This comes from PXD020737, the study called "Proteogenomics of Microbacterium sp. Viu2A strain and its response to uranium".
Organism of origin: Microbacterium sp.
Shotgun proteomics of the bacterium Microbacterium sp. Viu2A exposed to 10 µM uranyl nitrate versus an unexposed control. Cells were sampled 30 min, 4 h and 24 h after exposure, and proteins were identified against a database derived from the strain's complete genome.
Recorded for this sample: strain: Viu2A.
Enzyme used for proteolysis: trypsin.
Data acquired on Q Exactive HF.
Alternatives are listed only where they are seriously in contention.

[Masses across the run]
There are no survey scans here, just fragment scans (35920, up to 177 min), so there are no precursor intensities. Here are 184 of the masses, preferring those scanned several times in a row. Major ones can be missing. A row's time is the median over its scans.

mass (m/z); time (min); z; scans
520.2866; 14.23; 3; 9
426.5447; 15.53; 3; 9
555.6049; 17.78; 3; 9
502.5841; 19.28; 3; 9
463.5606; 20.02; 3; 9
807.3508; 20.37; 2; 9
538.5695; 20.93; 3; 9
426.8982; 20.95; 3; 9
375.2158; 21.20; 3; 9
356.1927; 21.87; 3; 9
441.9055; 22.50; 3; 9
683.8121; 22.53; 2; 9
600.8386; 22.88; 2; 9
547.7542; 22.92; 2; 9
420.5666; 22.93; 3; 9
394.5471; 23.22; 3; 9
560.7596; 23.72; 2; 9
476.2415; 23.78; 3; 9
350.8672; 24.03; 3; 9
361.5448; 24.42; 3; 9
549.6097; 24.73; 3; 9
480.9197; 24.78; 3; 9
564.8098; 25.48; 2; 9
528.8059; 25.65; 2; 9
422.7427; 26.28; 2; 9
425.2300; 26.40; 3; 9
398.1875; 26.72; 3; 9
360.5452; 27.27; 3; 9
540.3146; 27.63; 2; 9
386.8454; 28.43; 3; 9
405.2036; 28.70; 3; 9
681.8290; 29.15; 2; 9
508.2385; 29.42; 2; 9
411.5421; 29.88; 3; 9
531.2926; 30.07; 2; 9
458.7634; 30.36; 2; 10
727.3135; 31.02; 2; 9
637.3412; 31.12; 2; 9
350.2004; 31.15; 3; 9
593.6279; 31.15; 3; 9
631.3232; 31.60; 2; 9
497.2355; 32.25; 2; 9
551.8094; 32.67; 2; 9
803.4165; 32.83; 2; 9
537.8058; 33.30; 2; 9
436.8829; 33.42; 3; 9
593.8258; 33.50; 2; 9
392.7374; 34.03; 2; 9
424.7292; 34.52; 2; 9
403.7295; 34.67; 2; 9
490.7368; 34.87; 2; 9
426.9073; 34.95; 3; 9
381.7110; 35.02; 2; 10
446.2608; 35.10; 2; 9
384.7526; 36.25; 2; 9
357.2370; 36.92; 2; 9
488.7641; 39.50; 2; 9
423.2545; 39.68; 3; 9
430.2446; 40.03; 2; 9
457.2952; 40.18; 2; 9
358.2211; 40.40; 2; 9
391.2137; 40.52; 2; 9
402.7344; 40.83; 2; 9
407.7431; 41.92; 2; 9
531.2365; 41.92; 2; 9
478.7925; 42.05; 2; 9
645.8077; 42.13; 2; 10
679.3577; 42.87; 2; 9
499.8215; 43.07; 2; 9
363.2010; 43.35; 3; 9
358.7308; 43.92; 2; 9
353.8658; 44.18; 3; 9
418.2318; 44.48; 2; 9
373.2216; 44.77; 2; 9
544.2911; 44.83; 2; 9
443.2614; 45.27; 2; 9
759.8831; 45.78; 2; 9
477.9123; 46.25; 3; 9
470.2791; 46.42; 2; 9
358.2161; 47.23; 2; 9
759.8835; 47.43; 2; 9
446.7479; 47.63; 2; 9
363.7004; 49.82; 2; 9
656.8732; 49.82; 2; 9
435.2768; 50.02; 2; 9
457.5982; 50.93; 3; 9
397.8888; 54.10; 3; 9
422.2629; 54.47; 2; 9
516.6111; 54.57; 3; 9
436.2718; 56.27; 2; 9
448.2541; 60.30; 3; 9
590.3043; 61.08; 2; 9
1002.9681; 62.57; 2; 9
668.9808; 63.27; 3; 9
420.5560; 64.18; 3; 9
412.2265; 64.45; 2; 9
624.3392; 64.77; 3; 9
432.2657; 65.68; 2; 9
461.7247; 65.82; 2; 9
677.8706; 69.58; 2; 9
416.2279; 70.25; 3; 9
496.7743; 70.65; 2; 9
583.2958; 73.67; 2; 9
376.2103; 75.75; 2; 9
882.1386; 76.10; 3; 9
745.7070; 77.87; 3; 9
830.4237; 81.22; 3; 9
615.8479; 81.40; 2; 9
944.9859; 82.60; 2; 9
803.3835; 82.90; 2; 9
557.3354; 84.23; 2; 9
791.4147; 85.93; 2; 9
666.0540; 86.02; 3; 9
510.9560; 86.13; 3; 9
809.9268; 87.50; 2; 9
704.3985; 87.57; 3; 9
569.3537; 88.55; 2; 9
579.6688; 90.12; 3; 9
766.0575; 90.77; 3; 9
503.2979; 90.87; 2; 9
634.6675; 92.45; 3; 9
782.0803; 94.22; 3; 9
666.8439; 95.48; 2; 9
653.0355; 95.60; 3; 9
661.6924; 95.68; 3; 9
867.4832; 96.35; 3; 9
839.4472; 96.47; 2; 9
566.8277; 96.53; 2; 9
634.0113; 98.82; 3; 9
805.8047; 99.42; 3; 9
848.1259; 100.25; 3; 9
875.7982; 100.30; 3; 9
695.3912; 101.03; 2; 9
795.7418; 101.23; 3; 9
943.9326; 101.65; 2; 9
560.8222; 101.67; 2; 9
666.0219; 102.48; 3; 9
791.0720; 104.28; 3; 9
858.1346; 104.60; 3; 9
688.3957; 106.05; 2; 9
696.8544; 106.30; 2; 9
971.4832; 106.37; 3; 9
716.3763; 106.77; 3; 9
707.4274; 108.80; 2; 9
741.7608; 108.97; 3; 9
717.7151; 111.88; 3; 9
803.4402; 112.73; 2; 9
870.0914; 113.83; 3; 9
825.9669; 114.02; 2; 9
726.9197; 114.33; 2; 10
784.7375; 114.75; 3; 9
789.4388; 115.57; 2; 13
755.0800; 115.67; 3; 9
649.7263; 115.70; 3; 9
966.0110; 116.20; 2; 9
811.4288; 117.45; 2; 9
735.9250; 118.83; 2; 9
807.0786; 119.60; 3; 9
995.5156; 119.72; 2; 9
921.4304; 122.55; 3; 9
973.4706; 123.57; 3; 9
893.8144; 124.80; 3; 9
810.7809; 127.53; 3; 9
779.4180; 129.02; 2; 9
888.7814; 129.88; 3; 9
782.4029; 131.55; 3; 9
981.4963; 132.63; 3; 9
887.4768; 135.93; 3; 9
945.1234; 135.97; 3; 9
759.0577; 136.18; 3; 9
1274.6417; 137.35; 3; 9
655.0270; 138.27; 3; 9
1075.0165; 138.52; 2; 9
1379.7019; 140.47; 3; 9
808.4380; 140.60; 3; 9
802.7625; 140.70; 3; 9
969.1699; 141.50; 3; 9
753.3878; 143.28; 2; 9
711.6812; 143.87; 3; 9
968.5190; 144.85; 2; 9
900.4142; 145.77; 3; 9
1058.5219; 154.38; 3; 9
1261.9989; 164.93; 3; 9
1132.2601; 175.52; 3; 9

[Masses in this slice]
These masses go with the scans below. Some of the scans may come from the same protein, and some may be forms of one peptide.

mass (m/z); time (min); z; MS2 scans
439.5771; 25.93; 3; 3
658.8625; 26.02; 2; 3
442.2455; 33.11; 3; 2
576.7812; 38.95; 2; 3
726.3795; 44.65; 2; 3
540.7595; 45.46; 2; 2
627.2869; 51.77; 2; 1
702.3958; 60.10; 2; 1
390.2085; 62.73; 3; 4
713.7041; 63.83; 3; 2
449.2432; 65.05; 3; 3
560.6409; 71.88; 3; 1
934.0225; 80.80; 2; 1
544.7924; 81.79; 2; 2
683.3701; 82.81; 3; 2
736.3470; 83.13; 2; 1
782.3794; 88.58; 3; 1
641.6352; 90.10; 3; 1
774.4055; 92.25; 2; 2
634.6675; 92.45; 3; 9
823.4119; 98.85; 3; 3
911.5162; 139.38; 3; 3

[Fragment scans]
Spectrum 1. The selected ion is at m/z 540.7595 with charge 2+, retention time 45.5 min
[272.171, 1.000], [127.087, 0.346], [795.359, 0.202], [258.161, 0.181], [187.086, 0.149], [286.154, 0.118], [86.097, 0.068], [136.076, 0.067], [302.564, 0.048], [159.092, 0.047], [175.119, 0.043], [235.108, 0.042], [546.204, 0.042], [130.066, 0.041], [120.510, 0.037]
Match: VWSAYSDPR
Reliability: fairly confident
Source protein: ATPase (F6W70_10945, A0AAD3ZXE1, Microbacterium maritypicum)
Annotation:
136.076 imm Y
159.092 imm W
175.119 y1
235.108 internal AY
258.161 a2
272.171 y2
286.154 b2
795.359 y7

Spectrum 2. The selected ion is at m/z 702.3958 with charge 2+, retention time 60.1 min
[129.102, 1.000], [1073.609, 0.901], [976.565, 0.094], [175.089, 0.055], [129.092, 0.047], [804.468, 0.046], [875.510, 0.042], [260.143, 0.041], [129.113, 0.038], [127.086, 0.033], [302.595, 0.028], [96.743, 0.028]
Match: AMKPTAFVVNVAR
Reliability: fairly confident
Source protein: Phosphoglycerate dehydrogenase (serA, A0ACD4B1K4, Microbacterium maritypicum)
Annotation:
129.113 imm R
175.089 a2
260.143 internal MK
804.468 y7
875.510 y8
976.565 y9
1073.609 y10

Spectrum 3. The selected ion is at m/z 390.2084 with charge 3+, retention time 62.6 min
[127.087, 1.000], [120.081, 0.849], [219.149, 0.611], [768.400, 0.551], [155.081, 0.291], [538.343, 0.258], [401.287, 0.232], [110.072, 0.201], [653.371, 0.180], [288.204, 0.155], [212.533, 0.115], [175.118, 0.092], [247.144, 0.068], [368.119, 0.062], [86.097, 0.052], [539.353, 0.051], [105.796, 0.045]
Match: GPFVDDHLLR
Reliability: confident
Source protein: 30S ribosomal protein S19 (rpsS, A0ACD4B4A0, Microbacterium maritypicum)
Annotation:
86.097 imm L/I
110.072 imm H
120.081 imm F
127.087 a2
155.081 b2
175.118 y1
219.149 internal FV-CO
247.144 internal FV
288.204 y2
368.119 internal DDH
401.287 y3
538.343 y4
653.371 y5
768.400 y6

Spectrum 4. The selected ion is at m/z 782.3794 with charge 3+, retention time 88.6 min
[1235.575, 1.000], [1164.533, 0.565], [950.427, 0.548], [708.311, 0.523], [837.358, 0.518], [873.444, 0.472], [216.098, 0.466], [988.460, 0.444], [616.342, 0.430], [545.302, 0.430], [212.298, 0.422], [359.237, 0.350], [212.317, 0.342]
Match: VSFGAQGEPAATAGLDDAAAADLAR
Reliability: tentative
Source protein: FAD-dependent oxidoreductase (F6W70_01305, A0AAD3ZYK8, Microbacterium maritypicum), if the peptide is right
Annotation:
359.237 y3
545.302 y5
616.342 y6
873.444 y9
988.460 y10

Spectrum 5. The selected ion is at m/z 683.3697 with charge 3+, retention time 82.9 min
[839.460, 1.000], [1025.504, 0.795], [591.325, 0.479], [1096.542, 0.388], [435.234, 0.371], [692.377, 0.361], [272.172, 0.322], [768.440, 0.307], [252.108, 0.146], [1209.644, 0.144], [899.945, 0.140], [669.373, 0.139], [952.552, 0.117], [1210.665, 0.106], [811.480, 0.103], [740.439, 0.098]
Match: TRVPAGSVALAGEFTGVYPR
Reliability: confident
Source protein: 5-oxoprolinase/urea amidolyase family protein (F6W70_11615, A0AAD3ZY50, Microbacterium maritypicum)
Annotation:
272.172 y2
435.234 y3
591.325 y5
669.373 b7
692.377 y6
740.439 a8
768.440 b8
811.480 a9
839.460 b9
952.552 b10
1025.504 y9
1096.542 y10
1209.644 b13

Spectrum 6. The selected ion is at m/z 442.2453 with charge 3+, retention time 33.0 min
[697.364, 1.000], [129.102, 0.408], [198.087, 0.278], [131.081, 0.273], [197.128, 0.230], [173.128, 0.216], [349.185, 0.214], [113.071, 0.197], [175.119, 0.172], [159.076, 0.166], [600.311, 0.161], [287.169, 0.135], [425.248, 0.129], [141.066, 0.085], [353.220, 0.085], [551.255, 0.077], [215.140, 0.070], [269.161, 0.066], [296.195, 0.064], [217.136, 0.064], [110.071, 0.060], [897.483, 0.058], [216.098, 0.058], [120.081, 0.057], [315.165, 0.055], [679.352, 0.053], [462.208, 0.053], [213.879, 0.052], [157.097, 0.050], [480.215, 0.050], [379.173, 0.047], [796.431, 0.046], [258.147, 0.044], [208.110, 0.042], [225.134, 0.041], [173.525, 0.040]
Match: GTGVLTVPGSHTAK
Reliability: confident
Source protein: FAD-dependent oxidoreductase (F6W70_01305, A0AAD3ZYK8, Microbacterium maritypicum)
Annotation:
110.071 imm H
129.102 y1-H2O
131.081 a2
141.066 b2-H2O
157.097 internal GV
159.076 b2
197.128 internal VP
198.087 b3-H2O
215.140 internal LT
216.098 b3
258.147 internal TGV
287.169 a4
315.165 b4
349.185 y7^2
379.173 internal PGSH
551.255 internal PGSHTA
600.311 y6
679.352 y7-H2O
697.364 y7
796.431 y8
897.483 y9

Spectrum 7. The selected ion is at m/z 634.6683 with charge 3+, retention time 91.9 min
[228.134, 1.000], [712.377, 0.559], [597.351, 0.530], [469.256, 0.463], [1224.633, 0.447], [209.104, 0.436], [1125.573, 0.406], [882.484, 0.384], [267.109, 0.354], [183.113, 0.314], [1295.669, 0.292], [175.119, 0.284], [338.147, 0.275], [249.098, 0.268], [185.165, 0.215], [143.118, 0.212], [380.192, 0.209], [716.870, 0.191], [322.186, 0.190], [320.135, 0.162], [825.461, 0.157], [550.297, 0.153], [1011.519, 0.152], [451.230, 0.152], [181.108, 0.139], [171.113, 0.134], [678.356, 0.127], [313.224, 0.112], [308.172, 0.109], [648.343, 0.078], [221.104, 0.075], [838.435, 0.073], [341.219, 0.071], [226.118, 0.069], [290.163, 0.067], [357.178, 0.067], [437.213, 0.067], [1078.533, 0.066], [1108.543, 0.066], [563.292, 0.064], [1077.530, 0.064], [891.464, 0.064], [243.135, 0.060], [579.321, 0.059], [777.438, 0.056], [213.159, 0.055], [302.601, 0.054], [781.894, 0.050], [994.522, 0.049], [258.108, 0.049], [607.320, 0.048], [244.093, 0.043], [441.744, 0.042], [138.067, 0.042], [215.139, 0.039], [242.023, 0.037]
Match: GAVIEHAVNEGLDKFFR
Reliability: confident
Source protein: Trigger factor (tig, A0A4Y4B2X6, Microbacterium maritypicum)
Annotation:
143.118 internal AV-CO
171.113 internal AV
175.119 y1
181.108 internal HA-CO
185.165 internal VI-CO
209.104 internal HA
213.159 internal VI
215.139 internal IE-CO
228.134 b3
243.135 internal IE
244.093 internal NE
249.098 internal EH-H2O
267.109 internal EH
308.172 internal HAV
313.224 a4
320.135 internal EHA-H2O
322.186 y2
338.147 internal EHA
341.219 b4
380.192 internal IEH
437.213 internal EHAV
441.744 y7^2
451.230 internal IEHA
469.256 y3
563.292 y9^2
579.321 a6
597.351 y4
607.320 b6
648.343 y11^2
678.356 b7
712.377 y5
716.870 y12^2
781.894 b15-H2O^2
825.461 y6
882.484 y7
891.464 b9
1011.519 y8
1077.530 b11
1078.533 b11 13C
1108.543 y9-NH3
1125.573 y9
1224.633 y10
1295.669 y11

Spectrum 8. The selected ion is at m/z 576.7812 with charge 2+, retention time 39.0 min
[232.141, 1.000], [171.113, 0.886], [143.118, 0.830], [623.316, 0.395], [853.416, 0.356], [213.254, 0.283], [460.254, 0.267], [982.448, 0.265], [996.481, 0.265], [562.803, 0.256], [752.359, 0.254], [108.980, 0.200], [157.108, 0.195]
Match: VAETEYIDGR
Reliability: tentative
Not ruled out: VAETEYLDGR - tentative
Source protein: Glutamate synthase subunit beta (NMQ05_08940, A0ACD4BB32, Microbacterium maritypicum)
Annotation for the first candidate:
143.118 a2
157.108 y1-H2O
171.113 b2
232.141 y2
460.254 y4
623.316 y5
752.359 y6
982.448 y8

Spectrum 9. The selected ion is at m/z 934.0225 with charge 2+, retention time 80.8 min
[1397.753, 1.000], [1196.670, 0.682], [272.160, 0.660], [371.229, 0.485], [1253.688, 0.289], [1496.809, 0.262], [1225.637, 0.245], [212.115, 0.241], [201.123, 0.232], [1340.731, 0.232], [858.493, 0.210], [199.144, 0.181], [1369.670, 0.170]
Match: TVAVVGSGPAGLAAAQQLTR
Reliability: fairly confident
Source protein: Glutamate synthase subunit beta (NMQ05_08940, A0ACD4BB32, Microbacterium maritypicum)
Annotation:
199.144 internal VV
201.123 b2
272.160 b3
371.229 b4
858.493 y8
1196.670 y12
1253.688 y13
1340.731 y14
1397.753 y15
1496.809 y16

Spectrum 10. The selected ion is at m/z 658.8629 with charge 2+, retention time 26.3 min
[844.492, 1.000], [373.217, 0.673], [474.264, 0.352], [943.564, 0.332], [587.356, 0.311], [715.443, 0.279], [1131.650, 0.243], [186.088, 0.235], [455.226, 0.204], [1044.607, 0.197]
Match: ANSTVEKLTPTR
Reliability: confident
Source protein: Trigger factor (tig, A0A4Y4B2X6, Microbacterium maritypicum)
Annotation:
186.088 b2
373.217 y3
455.226 b5-H2O
474.264 y4
587.356 y5
715.443 y6
844.492 y7
943.564 y8
1044.607 y9
1131.650 y10

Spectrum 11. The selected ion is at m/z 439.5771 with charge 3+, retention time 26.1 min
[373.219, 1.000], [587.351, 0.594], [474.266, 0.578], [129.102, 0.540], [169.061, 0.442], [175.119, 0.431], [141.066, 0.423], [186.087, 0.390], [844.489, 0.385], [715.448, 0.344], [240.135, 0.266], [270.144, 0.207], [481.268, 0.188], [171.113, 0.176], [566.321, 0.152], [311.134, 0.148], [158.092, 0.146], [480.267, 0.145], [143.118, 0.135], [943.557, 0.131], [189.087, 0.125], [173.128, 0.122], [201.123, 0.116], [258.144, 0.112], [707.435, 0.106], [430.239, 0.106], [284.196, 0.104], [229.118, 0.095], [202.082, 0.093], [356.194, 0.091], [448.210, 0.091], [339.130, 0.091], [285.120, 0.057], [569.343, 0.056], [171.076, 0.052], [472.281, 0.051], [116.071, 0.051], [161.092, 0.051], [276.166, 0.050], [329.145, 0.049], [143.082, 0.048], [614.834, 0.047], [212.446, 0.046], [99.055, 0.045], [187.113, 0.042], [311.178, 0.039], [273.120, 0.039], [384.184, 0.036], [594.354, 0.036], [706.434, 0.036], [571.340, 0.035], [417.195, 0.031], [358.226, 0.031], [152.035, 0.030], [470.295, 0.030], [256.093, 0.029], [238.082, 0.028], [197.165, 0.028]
Same neutral mass as scan 10, in a different charge state and at about the same time. Shared peaks include that scan's b2, y3, y4, y5, y6, y7 and y8.
Match: ANSTVEKLTPTR
Reliability: confident
Source protein: Trigger factor (tig, A0A4Y4B2X6, Microbacterium maritypicum)
Annotation:
158.092 a2
161.092 internal ST-CO
169.061 b2-NH3
171.076 internal ST-H2O
173.128 internal TV-CO
175.119 y1
186.087 b2
187.113 y3^2
189.087 internal ST
201.123 internal TV
202.082 internal NS
229.118 internal VE
240.135 internal EK-H2O
256.093 b3-NH3
258.144 internal EK
273.120 b3
276.166 y2
356.194 y3-NH3
358.226 y6^2
373.219 y3
417.195 internal STVE
470.295 internal VEKL
472.281 y8^2
474.266 y4
566.321 y10^2
569.343 y5-H2O
587.351 y5
614.834 y11-NH3^2
715.448 y6
844.489 y7
943.557 y8

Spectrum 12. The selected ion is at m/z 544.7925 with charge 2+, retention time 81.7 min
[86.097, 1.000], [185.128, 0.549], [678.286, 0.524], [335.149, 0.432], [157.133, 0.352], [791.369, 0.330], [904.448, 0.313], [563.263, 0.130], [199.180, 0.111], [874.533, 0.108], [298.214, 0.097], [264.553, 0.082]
Match: LALIDLDC(cam)R
Reliability: confident
Source protein: Uncharacterized protein (NMQ05_06800, A0ACD4BA39, Microbacterium maritypicum)
Annotation:
86.097 imm L/I
157.133 a2
185.128 b2
298.214 b3
335.149 y2
563.263 y4
678.286 y5
791.369 y6
904.448 y7

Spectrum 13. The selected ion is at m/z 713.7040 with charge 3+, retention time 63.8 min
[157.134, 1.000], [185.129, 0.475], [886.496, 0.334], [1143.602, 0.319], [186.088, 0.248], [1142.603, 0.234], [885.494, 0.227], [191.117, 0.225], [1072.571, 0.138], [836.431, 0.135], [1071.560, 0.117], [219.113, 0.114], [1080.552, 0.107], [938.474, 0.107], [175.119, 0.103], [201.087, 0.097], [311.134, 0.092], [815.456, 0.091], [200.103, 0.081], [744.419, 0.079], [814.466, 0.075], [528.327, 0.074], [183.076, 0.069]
Match: none found

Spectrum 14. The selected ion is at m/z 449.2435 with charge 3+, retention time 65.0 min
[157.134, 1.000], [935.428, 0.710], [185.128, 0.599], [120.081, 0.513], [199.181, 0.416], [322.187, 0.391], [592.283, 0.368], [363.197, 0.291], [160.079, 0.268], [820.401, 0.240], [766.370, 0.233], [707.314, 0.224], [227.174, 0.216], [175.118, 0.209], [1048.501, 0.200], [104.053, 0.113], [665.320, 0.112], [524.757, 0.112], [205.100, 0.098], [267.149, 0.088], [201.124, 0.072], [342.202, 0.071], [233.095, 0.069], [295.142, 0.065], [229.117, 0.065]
Relative to scan 12, the neutral mass is about 257.14 Da heavier. Recurring here: that scan's b2. Moved by the same mass: scan 12's y2 to 592.283 (y4 here), y4 to 820.401 (y6 here), y5 to 935.428 (y7 here), y6 to 1048.501 (y8 here).
Match: LALIDLDC(cam)REK
Reliability: confident
Source protein: Uncharacterized protein (NMQ05_06800, A0ACD4BA39, Microbacterium maritypicum)
Annotation:
157.134 a2
185.128 b2
199.181 internal LI-CO
201.124 internal ID-CO
227.174 internal LI
229.117 internal ID
342.202 internal LID
524.757 y8^2
592.283 y4
707.314 y5
820.401 y6
935.428 y7
1048.501 y8

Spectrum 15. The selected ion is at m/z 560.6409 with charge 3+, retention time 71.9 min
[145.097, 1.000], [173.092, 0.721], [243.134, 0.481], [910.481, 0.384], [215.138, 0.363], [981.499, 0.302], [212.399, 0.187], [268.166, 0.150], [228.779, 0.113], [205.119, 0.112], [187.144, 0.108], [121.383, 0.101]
Match: TAATLLQAHADLEGIR
Reliability: tentative
Source protein: 5'-3' exonuclease (NMQ05_07340, A0ACD4BAB5, Microbacterium maritypicum), if the peptide is right
Annotation:
145.097 a2
173.092 b2
187.144 internal TL-CO
215.138 internal TL
243.134 internal LE
910.481 y8
981.499 y9

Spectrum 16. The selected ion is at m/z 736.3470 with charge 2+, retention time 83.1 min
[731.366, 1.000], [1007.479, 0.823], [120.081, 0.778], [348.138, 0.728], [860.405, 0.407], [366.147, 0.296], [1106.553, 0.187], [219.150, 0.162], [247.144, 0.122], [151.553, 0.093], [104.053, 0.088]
Match: MSFVFEPTAEGTR
Reliability: fairly confident
Source protein: ATPase (F6W70_10945, A0AAD3ZXE1, Microbacterium maritypicum)
Annotation:
104.053 imm M
120.081 imm F
219.150 internal FV-CO
247.144 internal FV
348.138 b3-H2O
366.147 b3
731.366 y7
860.405 y8
1007.479 y9
1106.553 y10

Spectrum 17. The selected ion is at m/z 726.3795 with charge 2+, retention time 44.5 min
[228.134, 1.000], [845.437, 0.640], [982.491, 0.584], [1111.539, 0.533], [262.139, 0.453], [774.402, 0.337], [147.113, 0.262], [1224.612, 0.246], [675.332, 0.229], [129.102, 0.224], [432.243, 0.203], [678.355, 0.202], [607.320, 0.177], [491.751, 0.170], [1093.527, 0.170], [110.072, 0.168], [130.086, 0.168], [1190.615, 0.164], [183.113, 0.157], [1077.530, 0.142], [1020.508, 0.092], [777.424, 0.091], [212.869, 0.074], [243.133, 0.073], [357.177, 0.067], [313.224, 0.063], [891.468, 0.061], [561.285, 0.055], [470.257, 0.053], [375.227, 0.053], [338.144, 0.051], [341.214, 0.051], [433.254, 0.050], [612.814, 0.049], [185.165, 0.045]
Compared with scan 7, this peptide measures about 450.24 Da lighter. The peaks in common include that scan's b3, b4, b6, b7, b9 and b11. Moved by the same mass: that scan's y4 to 147.113 (y1 here), y5 to 262.139 (y2 here), y6 to 375.227 (y3 here), y7 to 432.243 (y4 here), y8 to 561.285 (y5 here).
Match: GAVIEHAVNEGLDK
Reliability: confident
Source protein: Trigger factor (tig, A0A4Y4B2X6, Microbacterium maritypicum)
Annotation:
110.072 imm H
129.102 y1-H2O
130.086 y1-NH3
147.113 y1
228.134 b3
243.133 internal IE
262.139 y2
313.224 a4
338.144 internal EHA
341.214 b4
375.227 y3
432.243 y4
470.257 b5
491.751 y9^2
561.285 y5
607.320 b6
612.814 y11^2
675.332 y6
678.355 b7
774.402 y7
777.424 b8
845.437 y8
891.468 b9
982.491 y9
1020.508 b10
1077.530 b11
1093.527 y10-H2O
1111.539 y10
1190.615 b12
1224.612 y11

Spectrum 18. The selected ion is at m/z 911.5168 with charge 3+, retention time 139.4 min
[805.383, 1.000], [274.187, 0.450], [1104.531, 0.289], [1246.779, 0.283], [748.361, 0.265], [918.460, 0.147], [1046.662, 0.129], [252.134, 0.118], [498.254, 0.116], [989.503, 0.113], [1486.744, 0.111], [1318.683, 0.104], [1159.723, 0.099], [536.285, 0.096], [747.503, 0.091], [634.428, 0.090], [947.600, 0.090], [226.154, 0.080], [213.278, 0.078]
Match: PKPVVLIAEVLSPATIDALGPDFDVR
Reliability: confident
Source protein: Phosphoglycerate dehydrogenase (serA, A0ACD4B1K4, Microbacterium maritypicum)
Annotation:
226.154 b2
274.187 y2
498.254 internal PATID
536.285 y4
634.428 b6
747.503 b7
748.361 y6
805.383 y7
918.460 y8
947.600 b9
989.503 y9
1046.662 b10
1104.531 y10
1159.723 b11
1246.779 b12
1318.683 y12
1486.744 y14

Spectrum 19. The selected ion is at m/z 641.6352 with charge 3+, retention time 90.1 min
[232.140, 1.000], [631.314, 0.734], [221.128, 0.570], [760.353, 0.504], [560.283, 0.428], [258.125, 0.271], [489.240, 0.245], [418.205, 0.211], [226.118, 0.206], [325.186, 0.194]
Match: TFEDQFGPQLEAAAADGR
Reliability: fairly confident
Source protein: DsbA family protein (NMQ05_14485, A0ACD4B497, Microbacterium maritypicum)
Annotation:
221.128 a2
226.118 internal PQ
232.140 y2
418.205 y4
489.240 y5
560.283 y6
631.314 y7
760.353 y8

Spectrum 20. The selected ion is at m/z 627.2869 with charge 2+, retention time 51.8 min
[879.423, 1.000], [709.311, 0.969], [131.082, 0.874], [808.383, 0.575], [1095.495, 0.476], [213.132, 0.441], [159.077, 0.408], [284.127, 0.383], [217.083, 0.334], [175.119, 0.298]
Match: SASEAVEEFER
Reliability: confident
Source protein: Uncharacterized protein (F6W70_12195, A0AAD3ZY80, Microbacterium maritypicum)
Annotation:
131.082 a2
159.077 b2
175.119 y1
217.083 internal SE
709.311 y5
808.383 y6
879.423 y7
1095.495 y9

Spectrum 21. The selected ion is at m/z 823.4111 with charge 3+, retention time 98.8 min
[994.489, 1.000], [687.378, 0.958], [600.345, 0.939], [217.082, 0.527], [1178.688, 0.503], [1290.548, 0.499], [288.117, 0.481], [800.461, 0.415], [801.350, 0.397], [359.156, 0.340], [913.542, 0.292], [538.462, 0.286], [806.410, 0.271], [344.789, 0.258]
Match: TDAAMWDIDRDPPALLSPGTAVR
Reliability: fairly confident
Source protein: 5-oxoprolinase/urea amidolyase family protein (F6W70_11615, A0AAD3ZY50, Microbacterium maritypicum)
Annotation:
217.082 b2
288.117 b3
359.156 b4
600.345 y6
687.378 y7
800.461 y8
913.542 y9
1178.688 y12
1290.548 b11

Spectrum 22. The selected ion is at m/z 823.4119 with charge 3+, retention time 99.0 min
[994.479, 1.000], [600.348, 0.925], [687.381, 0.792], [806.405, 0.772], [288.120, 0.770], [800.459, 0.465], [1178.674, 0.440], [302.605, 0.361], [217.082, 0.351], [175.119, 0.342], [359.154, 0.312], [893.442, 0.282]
Same precursor as scan 21 and at about the same time. The peaks in common include scan 21's b2, b3, b4, y6, y7, y8 and y12.
Match: TDAAMWDIDRDPPALLSPGTAVR
Reliability: fairly confident
Source protein: 5-oxoprolinase/urea amidolyase family protein (F6W70_11615, A0AAD3ZY50, Microbacterium maritypicum)
Annotation:
175.119 y1
217.082 b2
288.120 b3
359.154 b4
600.348 y6
687.381 y7
800.459 y8
1178.674 y12

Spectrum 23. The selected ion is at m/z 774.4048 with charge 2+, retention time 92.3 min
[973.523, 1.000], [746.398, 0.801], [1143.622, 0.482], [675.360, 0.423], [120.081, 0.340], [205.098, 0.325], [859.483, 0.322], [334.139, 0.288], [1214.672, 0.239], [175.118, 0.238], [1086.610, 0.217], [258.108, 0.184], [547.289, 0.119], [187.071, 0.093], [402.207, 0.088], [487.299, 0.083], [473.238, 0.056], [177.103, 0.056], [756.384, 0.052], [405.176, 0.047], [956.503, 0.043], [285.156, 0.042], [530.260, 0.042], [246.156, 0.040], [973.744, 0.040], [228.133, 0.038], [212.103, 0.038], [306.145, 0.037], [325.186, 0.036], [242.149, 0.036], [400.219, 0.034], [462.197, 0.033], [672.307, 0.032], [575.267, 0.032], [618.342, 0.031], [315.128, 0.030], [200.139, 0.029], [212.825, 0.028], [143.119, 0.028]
Match: FGEAGINIAGMQIAR
Reliability: confident
Source protein: Phosphoglycerate dehydrogenase (serA, A0ACD4B1K4, Microbacterium maritypicum)
Annotation:
120.081 imm F
175.118 y1
177.103 a2
187.071 internal GE
200.139 internal IN-CO
205.098 b2
228.133 internal IN
242.149 internal QI
246.156 y2
258.108 internal GEA
285.156 internal GIN
306.145 a3
315.128 internal GEAG
334.139 b3
405.176 b4
462.197 b5
487.299 y4
618.342 y5
675.360 y6
746.398 y7
859.483 y8
956.503 y9-NH3
973.523 y9
1086.610 y10
1143.622 y11
1214.672 y12

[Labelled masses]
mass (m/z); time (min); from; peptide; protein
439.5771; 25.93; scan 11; ANSTVEKLTPTR; tig
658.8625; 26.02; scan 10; ANSTVEKLTPTR; tig
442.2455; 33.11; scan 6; GTGVLTVPGSHTAK; FAD-dependent oxidoreductase (A0AAD3ZYK8)
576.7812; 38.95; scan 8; VAETEYIDGR (I or L uncertain); Glutamate synthase subunit beta (A0ACD4BB32)
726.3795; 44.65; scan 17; GAVIEHAVNEGLDK; tig
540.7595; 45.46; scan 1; VWSAYSDPR; ATPase (A0AAD3ZXE1)
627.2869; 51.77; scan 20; SASEAVEEFER; Uncharacterized protein (A0AAD3ZY80)
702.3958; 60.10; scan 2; AMKPTAFVVNVAR; serA
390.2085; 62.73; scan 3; GPFVDDHLLR; rpsS
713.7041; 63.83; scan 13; unknown; -
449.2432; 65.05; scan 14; LALIDLDC(cam)REK; Uncharacterized protein (A0ACD4BA39)
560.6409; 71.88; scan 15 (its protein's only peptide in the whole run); TAATLLQAHADLEGIR (uncertain); 5'-3' exonuclease (A0ACD4BAB5), if the peptide is right (rests on one peptide)
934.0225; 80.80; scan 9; TVAVVGSGPAGLAAAQQLTR; Glutamate synthase subunit beta (A0ACD4BB32)
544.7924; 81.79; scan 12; LALIDLDC(cam)R; Uncharacterized protein (A0ACD4BA39)
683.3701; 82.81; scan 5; TRVPAGSVALAGEFTGVYPR; 5-oxoprolinase/urea amidolyase family protein (A0AAD3ZY50)
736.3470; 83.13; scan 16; MSFVFEPTAEGTR; ATPase (A0AAD3ZXE1)
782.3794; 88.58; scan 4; VSFGAQGEPAATAGLDDAAAADLAR (uncertain); FAD-dependent oxidoreductase (A0AAD3ZYK8), if the peptide is right
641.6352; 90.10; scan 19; TFEDQFGPQLEAAAADGR; DsbA family protein (A0ACD4B497)
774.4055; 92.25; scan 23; FGEAGINIAGMQIAR; serA
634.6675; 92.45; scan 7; GAVIEHAVNEGLDKFFR; tig
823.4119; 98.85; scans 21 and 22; TDAAMWDIDRDPPALLSPGTAVR; 5-oxoprolinase/urea amidolyase family protein (A0AAD3ZY50)
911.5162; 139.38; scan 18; PKPVVLIAEVLSPATIDALGPDFDVR; serA

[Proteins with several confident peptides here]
- Scans 1 and 16: 2 peptides of ATPase (F6W70_10945, A0AAD3ZXE1, Microbacterium maritypicum). These scans cover residues 28-36 and 111-123 of its 325 residues.
- Scans 2, 18 and 23: 3 peptides of Phosphoglycerate dehydrogenase (serA, A0ACD4B1K4, Microbacterium maritypicum). These scans cover residues 2-27, 220-232 and 478-492 of its 534 residues.
- Scans 5, 21 and 22: 2 peptides of 5-oxoprolinase/urea amidolyase family protein (F6W70_11615, A0AAD3ZY50, Microbacterium maritypicum). These scans cover residues 143-162 and 174-196 of its 539 residues.
- Scans 7, 10, 11 and 17: 3 peptides of Trigger factor (tig, A0A4Y4B2X6, Microbacterium maritypicum). These scans cover residues 2-13 and 62-78 of its 489 residues.
- Scans 8 and 9: 2 peptides of Glutamate synthase subunit beta (NMQ05_08940, A0ACD4BB32, Microbacterium maritypicum). These scans cover residues 146-165 and 369-378 of its 488 residues.
- Scans 12 and 14: 2 peptides of Uncharacterized protein (NMQ05_06800, A0ACD4BA39, Microbacterium maritypicum). These scans cover residues 291-301 of its 338 residues.